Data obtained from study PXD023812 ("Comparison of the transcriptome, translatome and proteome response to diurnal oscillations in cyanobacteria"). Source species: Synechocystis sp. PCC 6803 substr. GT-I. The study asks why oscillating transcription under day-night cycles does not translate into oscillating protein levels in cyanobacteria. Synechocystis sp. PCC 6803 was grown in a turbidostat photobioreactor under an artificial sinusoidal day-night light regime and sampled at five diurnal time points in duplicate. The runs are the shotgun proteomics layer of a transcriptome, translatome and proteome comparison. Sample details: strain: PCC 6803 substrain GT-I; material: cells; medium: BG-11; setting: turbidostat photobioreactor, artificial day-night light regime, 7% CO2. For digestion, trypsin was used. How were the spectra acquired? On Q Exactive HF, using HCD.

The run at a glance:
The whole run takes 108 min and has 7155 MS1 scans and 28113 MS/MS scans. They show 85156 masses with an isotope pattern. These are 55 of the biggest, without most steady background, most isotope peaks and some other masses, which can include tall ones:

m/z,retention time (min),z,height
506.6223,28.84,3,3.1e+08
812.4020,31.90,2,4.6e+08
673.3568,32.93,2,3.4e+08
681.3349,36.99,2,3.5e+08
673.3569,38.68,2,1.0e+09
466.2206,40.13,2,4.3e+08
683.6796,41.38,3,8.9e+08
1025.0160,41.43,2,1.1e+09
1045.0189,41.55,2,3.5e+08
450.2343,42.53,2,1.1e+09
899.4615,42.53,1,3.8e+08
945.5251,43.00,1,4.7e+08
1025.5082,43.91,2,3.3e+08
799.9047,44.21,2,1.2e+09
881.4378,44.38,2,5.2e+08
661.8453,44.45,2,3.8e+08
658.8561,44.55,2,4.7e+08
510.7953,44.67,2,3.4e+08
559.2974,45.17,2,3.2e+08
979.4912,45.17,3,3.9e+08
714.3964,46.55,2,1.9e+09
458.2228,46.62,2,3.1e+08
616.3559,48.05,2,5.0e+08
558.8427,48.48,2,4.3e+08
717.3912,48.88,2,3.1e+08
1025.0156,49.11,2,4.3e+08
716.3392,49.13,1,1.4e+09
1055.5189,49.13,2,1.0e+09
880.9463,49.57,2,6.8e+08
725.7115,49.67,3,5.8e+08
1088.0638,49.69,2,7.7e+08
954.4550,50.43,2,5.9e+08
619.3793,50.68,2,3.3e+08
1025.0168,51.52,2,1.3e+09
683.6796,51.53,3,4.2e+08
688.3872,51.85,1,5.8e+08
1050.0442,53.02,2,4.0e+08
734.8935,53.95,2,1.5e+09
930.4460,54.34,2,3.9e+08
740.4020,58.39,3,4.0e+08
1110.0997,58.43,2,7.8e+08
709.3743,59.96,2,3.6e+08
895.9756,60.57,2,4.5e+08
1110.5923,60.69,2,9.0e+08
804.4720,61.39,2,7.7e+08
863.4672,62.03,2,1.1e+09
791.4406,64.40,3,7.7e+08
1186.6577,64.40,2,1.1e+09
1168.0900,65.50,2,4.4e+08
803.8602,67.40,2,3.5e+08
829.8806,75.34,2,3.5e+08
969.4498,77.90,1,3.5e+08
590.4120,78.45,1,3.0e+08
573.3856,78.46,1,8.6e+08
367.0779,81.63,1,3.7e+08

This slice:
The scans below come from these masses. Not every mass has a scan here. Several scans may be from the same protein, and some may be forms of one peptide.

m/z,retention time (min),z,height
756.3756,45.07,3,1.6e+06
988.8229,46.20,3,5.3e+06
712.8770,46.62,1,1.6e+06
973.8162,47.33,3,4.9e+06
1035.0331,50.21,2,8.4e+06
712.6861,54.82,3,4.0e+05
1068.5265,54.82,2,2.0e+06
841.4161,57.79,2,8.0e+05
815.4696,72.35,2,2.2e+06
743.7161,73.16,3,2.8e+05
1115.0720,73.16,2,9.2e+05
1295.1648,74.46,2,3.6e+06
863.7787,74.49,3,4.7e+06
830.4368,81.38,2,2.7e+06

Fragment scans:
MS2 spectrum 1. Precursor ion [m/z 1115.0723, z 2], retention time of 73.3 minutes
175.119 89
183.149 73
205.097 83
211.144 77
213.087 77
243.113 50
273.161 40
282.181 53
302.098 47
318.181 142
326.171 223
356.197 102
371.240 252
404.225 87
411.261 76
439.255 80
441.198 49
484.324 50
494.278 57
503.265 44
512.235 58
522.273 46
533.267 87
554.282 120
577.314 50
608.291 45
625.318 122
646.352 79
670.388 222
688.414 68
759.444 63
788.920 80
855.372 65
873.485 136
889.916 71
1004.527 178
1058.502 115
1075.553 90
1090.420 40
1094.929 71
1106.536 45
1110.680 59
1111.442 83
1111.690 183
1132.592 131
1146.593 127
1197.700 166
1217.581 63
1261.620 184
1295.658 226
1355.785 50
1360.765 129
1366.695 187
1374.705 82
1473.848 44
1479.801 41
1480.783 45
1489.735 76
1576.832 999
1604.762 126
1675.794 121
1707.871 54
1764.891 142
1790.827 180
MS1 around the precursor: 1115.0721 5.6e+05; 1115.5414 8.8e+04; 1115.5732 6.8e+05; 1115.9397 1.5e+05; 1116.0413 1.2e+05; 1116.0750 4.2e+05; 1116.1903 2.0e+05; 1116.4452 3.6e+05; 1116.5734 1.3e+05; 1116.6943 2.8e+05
Call: GFLFGMPLAYQMNAGFIPVR (firm, 99%)
Protein: Adenine phosphoribosyltransferase (apt, P73935)
Ions assigned: y1 175.119, int PL-CO 183.149, b2 205.097, int PL 211.144, int PLA 282.181, b3 318.181, y3 371.240, y4 484.324, a5 494.278, b5 522.273, y6 688.414, y7 759.444, y14 2+ 788.920, y9 1004.527, y10 1132.592, y11 1295.658, y12 1366.695, y14 1576.832, y15 1707.871, y16 1764.891

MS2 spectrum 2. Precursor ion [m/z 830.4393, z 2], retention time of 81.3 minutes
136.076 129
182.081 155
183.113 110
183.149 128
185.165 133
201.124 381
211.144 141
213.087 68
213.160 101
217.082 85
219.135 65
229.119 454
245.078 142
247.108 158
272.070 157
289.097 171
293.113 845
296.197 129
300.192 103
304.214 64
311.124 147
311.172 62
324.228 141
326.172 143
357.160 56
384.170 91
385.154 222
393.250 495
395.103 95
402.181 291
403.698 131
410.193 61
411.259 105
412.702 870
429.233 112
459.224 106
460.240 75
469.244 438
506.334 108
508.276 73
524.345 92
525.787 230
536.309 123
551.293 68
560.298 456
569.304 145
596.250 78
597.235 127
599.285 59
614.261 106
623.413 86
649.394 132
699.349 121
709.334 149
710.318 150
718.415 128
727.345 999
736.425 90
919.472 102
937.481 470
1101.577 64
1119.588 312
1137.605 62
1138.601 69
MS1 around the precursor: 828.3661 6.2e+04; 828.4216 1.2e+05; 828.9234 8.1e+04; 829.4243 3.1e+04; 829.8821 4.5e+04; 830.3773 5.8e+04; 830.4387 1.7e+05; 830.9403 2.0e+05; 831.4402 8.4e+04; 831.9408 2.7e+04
Call: QC(cam)LPDLPIISLVEY (firm, 99%)
Protein: Adenine phosphoribosyltransferase (apt, P73935)
Ions assigned: Y immonium 136.076, y1 182.081, int IS-H2O 183.113, int LP-CO 183.149, int LV-CO 185.165, int IS 201.124, int LP 211.144, int PD 213.087, int LV 213.160, int DL 229.119, b2-NH3 272.070, b2 289.097, y2-H2O 293.113, int SLV 300.192, y2 311.124, int LPI 324.228, int LPD 326.172, b3-H2O 384.170, b3-NH3 385.154, b3 402.181, y3 410.193, int PIIS 411.259, int SLVE 429.233, int PIISL 524.345, int PDLPI 536.309, b5-H2O 596.250, b5-NH3 597.235, b5 614.261, int PIISLV 623.413, int PDLPII 649.394, a6 699.349, b6-H2O 709.334, b6-NH3 710.318, b6 727.345, b8-H2O 919.472, b8 937.481, b10-H2O 1119.588, b10 1137.605, b10 isotope 1138.601

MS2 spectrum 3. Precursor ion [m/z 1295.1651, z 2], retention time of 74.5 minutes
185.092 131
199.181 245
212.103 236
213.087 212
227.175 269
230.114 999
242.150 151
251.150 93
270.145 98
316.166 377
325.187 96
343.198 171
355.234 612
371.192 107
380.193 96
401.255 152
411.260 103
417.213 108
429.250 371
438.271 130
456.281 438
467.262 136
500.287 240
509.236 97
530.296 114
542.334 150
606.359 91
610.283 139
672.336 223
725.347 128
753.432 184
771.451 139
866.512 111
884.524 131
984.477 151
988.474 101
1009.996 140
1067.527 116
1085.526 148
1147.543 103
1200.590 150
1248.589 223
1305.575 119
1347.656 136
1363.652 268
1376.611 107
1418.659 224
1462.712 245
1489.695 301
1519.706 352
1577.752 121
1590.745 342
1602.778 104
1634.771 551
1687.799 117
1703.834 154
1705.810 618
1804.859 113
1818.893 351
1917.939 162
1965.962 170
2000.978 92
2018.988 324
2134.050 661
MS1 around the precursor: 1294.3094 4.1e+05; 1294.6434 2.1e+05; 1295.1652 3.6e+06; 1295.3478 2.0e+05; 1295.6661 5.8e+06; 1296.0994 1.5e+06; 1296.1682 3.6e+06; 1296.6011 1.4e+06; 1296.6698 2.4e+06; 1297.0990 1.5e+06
Call: ILQTPAFLAGDVYTNFIEEHLTP (firm, 99%)
Protein: Biotin carboxylase (accC, Q55160)
Ions assigned: a2 199.181, int QT-H2O 212.103, b2 227.175, int QT 230.114, int LQ 242.150, int HL 251.150, int TPA 270.145, int PAF 316.166, int LQT-H2O 325.187, int LQT 343.198, b3 355.234, int EHL 380.193, int TPAF 417.213, int PAFL 429.250, b4-H2O 438.271, b4 456.281, y4 467.262, int PAFLA 500.287, int IEEH 509.236, b6-H2O 606.359, y6 725.347, b7-H2O 753.432, b8-H2O 866.512, b8 884.524, y18-H2O 2+ 1009.996, y19 2+ 1067.527, y10 1200.590, y11 1363.652, y12 1462.712, y13 1577.752, y14 1634.771, y15-H2O 1687.799, y15 1705.810, y16 1818.893, y17 1965.962, y18-H2O 2018.988, y19 2134.050

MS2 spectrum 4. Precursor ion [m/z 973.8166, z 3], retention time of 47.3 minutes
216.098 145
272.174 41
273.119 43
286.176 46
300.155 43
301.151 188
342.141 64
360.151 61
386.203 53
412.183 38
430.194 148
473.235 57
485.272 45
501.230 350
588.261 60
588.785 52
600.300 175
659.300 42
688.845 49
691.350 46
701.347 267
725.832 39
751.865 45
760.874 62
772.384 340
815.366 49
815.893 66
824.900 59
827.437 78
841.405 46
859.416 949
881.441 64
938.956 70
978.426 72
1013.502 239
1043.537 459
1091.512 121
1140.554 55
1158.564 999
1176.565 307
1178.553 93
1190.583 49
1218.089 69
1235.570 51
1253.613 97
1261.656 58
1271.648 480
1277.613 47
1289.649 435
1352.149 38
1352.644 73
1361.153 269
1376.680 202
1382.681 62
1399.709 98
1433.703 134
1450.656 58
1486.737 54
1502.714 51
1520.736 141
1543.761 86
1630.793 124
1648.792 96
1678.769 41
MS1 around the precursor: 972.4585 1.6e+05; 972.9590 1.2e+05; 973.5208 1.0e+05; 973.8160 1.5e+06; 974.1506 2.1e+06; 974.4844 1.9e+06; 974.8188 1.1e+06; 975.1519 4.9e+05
Call: VVSQADARGEYLSGSQLDALSATVAEGN(-nh3)K (fair, 75%)
Protein: C-phycocyanin beta subunit (cpcB, Q54714), if the peptide is right
Ions assigned: int SQ 216.098, int GSQ 273.119, b3 286.176, int LDA 300.155, y3 301.151, int SGSQ 360.151, int VSQA 386.203, y4-H2O 412.183, y4 430.194, b5 485.272, y5 501.230, b11 2+ 588.785, b6 600.300, b13 2+ 688.845, y14-H2O 2+ 691.350, y7 701.347, b15-H2O 2+ 751.865, b15 2+ 760.874, y8 772.384, y17 2+ 815.893, b16 2+ 824.900, b8 827.437, y9-H2O 841.405, y9 859.416, b17 2+ 881.441, b18 2+ 938.956, b10 1013.502, y11 1043.537, y12-H2O 1140.554, y12 1158.564, b11 1176.565, y24 2+ 1218.089, y25 2+ 1253.613, a12 1261.656, y13 1271.648, b12 1289.649, y27-H2O 2+ 1352.149, y27-NH3 2+ 1352.644, y27 2+ 1361.153, b13 1376.680, y14-NH3 1382.681, y14 1399.709, b14 1433.703, y15 1486.737, b15-H2O 1502.714, b15 1520.736, y16 1543.761, y17 1630.793, b16 1648.792

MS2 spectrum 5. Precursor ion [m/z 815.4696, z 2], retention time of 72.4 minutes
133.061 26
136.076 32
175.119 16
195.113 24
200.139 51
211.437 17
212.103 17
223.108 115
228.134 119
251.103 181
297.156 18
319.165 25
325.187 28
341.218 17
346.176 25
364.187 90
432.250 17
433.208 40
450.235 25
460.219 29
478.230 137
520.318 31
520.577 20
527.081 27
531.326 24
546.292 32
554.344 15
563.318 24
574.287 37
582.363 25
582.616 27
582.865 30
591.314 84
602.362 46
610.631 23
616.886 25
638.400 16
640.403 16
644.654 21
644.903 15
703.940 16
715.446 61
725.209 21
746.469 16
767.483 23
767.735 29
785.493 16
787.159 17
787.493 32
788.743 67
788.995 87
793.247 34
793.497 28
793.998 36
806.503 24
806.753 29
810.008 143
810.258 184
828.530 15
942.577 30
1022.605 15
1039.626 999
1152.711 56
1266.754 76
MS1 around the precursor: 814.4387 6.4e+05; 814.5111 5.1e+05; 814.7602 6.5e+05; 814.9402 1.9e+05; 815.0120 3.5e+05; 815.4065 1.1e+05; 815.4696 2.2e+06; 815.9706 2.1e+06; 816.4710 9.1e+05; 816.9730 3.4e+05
Call: SYLNIPNIIAAALTR (firm, 99%)
Protein: Biotin carboxylase (accC, Q55160)
Ions assigned: Y immonium 136.076, y1 175.119, int LN-CO 200.139, int PN 212.103, a2 223.108, int LN 228.134, b2 251.103, int NIP 325.187, int LNI 341.218, b3-H2O 346.176, b3 364.187, a4 450.235, b4-H2O 460.219, b4 478.230, y10 2+ 520.318, y5 531.326, a5 563.318, b5-NH3 574.287, b5 591.314, y6 602.362, y7 715.446, y8 828.530, y9 942.577, y10-NH3 1022.605, y10 1039.626, y11 1152.711, y12 1266.754

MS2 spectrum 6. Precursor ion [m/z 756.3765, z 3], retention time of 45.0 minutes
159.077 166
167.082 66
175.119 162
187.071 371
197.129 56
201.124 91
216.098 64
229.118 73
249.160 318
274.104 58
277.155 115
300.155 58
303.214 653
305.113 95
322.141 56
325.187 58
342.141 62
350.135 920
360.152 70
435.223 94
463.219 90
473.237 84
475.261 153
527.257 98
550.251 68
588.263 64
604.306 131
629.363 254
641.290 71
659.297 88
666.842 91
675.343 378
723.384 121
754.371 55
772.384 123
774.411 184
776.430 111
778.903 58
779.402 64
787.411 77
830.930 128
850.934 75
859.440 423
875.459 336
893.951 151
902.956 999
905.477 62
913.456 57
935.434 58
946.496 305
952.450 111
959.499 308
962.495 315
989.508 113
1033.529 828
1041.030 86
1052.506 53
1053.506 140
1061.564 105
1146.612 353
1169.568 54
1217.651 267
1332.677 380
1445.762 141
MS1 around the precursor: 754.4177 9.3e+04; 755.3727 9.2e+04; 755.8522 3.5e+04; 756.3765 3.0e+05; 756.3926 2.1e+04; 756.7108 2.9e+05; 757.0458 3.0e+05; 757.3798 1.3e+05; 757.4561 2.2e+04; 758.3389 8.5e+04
Call: GEYLSGSQLDALSATVAEGN(deam)KR (firm, 99%)
Protein: C-phycocyanin beta subunit (cpcB, Q54714)
Ions assigned: a2 159.077, y1 175.119, b2 187.071, int LS 201.124, int SQ 216.098, int LD 229.118, int YL-CO 249.160, int YL 277.155, int LDA 300.155, y2 303.214, a3 322.141, b3 350.135, int SGSQ 360.152, a4 435.223, b4 463.219, y4 475.261, b5 550.251, y5 604.306, y13 2+ 666.842, y6 675.343, y14 2+ 723.384, y7 774.411, y15-NH3 2+ 778.903, y15-NH3 2+ isotope 779.402, y15 2+ 787.411, y16 2+ 830.930, y17-NH3 2+ 850.934, y17 2+ 859.440, y8 875.459, y18-H2O 2+ 893.951, y18 2+ 902.956, y9 946.496, y19 2+ 959.499, y10 1033.529, y20 2+ 1041.030, y11 1146.612, y12 1217.651, y13 1332.677, y14 1445.762

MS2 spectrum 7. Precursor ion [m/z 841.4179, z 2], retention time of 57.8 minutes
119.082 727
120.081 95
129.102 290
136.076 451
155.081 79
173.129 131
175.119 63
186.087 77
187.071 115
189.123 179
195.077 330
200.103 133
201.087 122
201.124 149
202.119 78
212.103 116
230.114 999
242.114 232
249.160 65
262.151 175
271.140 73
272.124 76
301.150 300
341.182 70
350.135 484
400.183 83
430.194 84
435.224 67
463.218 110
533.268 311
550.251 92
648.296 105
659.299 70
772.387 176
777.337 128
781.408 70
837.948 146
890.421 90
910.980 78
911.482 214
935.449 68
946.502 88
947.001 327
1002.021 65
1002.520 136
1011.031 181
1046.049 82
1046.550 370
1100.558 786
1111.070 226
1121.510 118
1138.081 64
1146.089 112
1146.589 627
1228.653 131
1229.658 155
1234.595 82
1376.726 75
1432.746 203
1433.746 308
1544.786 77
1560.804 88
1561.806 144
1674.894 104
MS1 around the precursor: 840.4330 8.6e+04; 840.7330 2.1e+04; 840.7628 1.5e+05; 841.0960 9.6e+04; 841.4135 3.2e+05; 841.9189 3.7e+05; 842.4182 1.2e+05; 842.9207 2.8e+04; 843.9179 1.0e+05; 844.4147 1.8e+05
Relative to scan 6, the neutral mass is about 585.29 Da lighter. Shared peaks include scan 6's b2, b3, b4 and b5. Moved by the same mass: that scan's y7 to 189.123 (y2 here).
Call: GEYLSGSQLDALSATVA (good, 90%)
Protein: C-phycocyanin beta subunit (cpcB, Q54714)
Ions assigned: Y immonium 136.076, b2 187.071, y2 189.123, b3 350.135, a4 435.224, b4 463.218, b5 550.251, b9 935.449, b11 1121.510, b12 1234.595

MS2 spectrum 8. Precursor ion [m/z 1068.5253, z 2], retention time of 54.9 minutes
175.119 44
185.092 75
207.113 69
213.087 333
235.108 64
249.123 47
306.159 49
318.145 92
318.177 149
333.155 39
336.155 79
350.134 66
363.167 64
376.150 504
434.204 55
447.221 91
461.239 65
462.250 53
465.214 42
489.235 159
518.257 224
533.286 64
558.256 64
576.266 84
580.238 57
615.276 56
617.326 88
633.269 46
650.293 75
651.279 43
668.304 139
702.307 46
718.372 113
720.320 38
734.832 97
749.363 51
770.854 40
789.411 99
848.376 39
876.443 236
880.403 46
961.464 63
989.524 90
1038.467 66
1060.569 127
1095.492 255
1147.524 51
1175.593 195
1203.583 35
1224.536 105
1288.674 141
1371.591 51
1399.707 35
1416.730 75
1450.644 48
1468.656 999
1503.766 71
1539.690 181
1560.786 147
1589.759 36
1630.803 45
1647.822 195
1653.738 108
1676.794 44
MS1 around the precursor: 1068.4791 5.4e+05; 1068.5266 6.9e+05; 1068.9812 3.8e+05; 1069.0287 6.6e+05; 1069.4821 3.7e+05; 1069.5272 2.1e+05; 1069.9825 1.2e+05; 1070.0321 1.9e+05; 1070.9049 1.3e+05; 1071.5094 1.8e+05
Call: (+26)-GEYLSGSQLDALSATVAEGNK (good, 85%)
Protein: C-phycocyanin beta subunit (cpcB, Q54714)
Ions assigned: a2 185.092, b2 213.087, y3 318.177, b3 376.150, y4 447.221, a4 461.239, b4 489.235, y5 518.257, b5-H2O 558.256, b5 576.266, b6-H2O 615.276, y6 617.326, b7-H2O 702.307, y7 718.372, b7 720.320, y8 789.411, b8 848.376, y9 876.443, b9 961.464, y10 989.524, y11 1060.569, b11 1147.524, y12 1175.593, y13 1288.674, y14-NH3 1399.707, y14 1416.730, y15 1503.766, y16 1560.786, y17-NH3 1630.803, y17 1647.822

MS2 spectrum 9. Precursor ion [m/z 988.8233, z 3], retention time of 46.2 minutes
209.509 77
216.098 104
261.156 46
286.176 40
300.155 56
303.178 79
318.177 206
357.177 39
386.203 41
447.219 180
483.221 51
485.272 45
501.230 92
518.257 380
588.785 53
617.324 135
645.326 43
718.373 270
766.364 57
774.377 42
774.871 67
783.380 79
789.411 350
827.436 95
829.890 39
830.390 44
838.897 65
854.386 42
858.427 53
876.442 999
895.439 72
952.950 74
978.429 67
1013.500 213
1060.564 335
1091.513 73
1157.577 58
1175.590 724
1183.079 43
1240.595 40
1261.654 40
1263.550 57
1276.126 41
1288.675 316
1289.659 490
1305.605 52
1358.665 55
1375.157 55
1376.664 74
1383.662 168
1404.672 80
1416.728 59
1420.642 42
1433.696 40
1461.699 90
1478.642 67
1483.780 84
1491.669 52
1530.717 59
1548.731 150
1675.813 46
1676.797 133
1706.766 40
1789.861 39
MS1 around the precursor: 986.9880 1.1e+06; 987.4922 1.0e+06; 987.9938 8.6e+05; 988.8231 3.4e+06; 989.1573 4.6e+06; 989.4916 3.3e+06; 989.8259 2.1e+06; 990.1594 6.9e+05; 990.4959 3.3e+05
Relative to scan 8, the neutral mass is about 828.41 Da heavier. Shared peaks include that scan's y6, y7, y8, y9, y11, y12, y13 and y14. Shifted by that mass: that scan's b5 to 1404.672 (b13 here), b7 to 1548.731 (b15 here), b8 to 1676.797 (b16 here), b9 to 1789.861 (b17 here).
Call: VVSQADARGEYLS(fo)GSQLDALSATVAEGNK (fair, 70%); VVSQADARGEYLSGS(fo)QLDALSATVAEGNK (speculative, 15%)
The site of the modification is ambiguous.
Protein: C-phycocyanin beta subunit (cpcB, Q54714)
Ions assigned (first sequence): int SQ 216.098, y2 261.156, b3 286.176, int LDA 300.155, y3 318.177, int QLD 357.177, y8-H2O 2+ 386.203, y4 447.219, b5 485.272, y5-NH3 501.230, y5 518.257, b11 2+ 588.785, y6 617.324, b12 2+ 645.326, y7 718.373, b15 2+ 774.871, y8 789.411, b8 827.436, b16-H2O 2+ 829.890, b16-NH3 2+ 830.390, b16 2+ 838.897, y9-H2O 858.427, y9 876.442, b17 2+ 895.439, b18 2+ 952.950, b10 1013.500, y11 1060.564, y12-H2O 1157.577, y12 1175.590, y23 2+ 1183.079, y24 2+ 1240.595, a12 1261.654, y25 2+ 1276.126, y13 1288.675, b12 1289.659, y27-NH3 2+ 1375.157, y27 2+ 1383.662, b13 1404.672, y14 1416.728, a14 1433.696, b14 1461.699, b15-H2O 1530.717, b15 1548.731, y17 1675.813, b16 1676.797, b17 1789.861

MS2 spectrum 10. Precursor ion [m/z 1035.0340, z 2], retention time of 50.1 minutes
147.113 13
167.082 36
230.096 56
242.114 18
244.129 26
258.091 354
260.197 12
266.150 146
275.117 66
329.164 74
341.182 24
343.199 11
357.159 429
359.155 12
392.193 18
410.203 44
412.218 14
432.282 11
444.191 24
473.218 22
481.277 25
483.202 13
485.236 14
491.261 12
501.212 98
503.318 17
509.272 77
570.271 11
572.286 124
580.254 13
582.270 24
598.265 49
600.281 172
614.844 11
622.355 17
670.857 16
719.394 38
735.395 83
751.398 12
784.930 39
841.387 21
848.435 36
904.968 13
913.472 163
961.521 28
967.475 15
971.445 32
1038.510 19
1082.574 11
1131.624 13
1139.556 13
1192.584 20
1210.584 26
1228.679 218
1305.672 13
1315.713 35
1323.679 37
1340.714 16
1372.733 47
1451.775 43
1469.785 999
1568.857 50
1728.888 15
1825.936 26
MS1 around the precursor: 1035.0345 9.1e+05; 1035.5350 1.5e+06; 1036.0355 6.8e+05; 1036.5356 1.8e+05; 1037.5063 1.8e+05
Call: SGVPC(cam)VPGSPGLIESEATALK (firm, 99%)
Protein: Biotin carboxylase (accC, Q55160)
Ions assigned: y1 147.113, int PC(cam)-CO 230.096, int PGS 242.114, b3 244.129, int PC(cam) 258.091, y2 260.197, b4 341.182, int VPC(cam) 357.159, y4 432.282, a5 473.218, b5-H2O 483.202, b5 501.212, y5 503.318, int PGSPGL 509.272, a6 572.286, b6-H2O 582.270, int PC(cam)VPGS 598.265, b6 600.281, y12 2+ 614.844, y7 719.394, y15 2+ 735.395, y16 2+ 784.930, b9 841.387, y8 848.435, y18 2+ 913.472, y9 961.521, y11 1131.624, y12 1228.679, y13 1315.713, y14 1372.733, y15-H2O 1451.775, y15 1469.785, y16 1568.857, y17 1728.888, y18 1825.936

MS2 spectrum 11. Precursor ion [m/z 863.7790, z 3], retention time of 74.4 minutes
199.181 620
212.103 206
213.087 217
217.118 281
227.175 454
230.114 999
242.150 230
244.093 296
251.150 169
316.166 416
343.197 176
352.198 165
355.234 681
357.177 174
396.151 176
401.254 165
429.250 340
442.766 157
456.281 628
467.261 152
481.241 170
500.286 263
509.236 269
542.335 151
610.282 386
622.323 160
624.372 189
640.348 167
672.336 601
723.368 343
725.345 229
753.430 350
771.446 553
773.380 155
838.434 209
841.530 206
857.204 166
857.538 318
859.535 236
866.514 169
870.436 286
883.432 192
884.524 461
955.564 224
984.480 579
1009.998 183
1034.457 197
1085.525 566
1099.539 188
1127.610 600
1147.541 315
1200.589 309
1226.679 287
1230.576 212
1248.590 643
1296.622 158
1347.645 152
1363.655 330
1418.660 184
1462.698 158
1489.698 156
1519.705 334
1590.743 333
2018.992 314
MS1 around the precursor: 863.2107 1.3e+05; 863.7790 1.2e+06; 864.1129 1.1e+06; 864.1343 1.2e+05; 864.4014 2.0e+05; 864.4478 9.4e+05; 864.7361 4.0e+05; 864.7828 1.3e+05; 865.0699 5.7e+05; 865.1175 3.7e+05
Same neutral mass as scan 3, in a different charge state and at about the same time. The peaks in common include that scan's b2, b3, b4, b8, y4, y6, y10 and y11.
Call: ILQTPAFLAGDVYTNFIEEHLTP (firm, 99%)
Protein: Biotin carboxylase (accC, Q55160)
Ions assigned: a2 199.181, y2 217.118, b2 227.175, int LAG 242.150, int AGD 244.093, int PAF 316.166, int LQT 343.197, int HLT 352.198, b3 355.234, int LAGD 357.177, int EEH 396.151, int PAFL 429.250, b4 456.281, y4 467.261, int EHLT 481.241, int PAFLA 500.286, int IEEH 509.236, b6 624.372, y6 725.345, b7-H2O 753.430, b7 771.446, y7 838.434, b8-H2O 866.514, b8 884.524, b9 955.564, y18-H2O 2+ 1009.998, y9 1099.539, b11 1127.610, y10 1200.589, b12 1226.679, y11 1363.655, y18-H2O 2018.992

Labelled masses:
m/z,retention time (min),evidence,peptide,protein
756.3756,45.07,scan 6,GEYLSGSQLDALSATVAEGN(deam)KR,cpcB
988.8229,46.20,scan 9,VVSQADARGEYLS(fo)GSQLDALSATVAEGNK (site uncertain),cpcB
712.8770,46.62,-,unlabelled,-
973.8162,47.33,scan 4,VVSQADARGEYLSGSQLDALSATVAEGN(-nh3)K (uncertain),"cpcB, if the peptide is right"
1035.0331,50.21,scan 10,SGVPC(cam)VPGSPGLIESEATALK,accC
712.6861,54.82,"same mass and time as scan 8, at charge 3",(+26)-GEYLSGSQLDALSATVAEGNK,cpcB
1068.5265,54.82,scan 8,(+26)-GEYLSGSQLDALSATVAEGNK,cpcB
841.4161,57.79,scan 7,GEYLSGSQLDALSATVA,cpcB
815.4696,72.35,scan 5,SYLNIPNIIAAALTR,accC
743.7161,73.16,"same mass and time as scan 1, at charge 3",GFLFGMPLAYQMNAGFIPVR,apt
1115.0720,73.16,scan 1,GFLFGMPLAYQMNAGFIPVR,apt
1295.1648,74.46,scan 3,ILQTPAFLAGDVYTNFIEEHLTP,accC
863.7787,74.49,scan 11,ILQTPAFLAGDVYTNFIEEHLTP,accC
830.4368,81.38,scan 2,QC(cam)LPDLPIISLVEY,apt

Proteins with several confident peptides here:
- Scans 1 and 2: 2 peptides of Adenine phosphoribosyltransferase (apt, P73935). These scans cover residues 61-80 and 159-172 of its 172 residues.
- Scans 3, 5, 10 and 11: 3 peptides of Biotin carboxylase (accC, Q55160). These scans cover residues 60-74, 127-147 and 426-448 of its 448 residues.
- Scans 6, 7, 8 and 9: 4 peptides of C-phycocyanin beta subunit (cpcB, Q54714). These scans cover residues 8-37 of its 172 residues. Scan 4 may belong here too.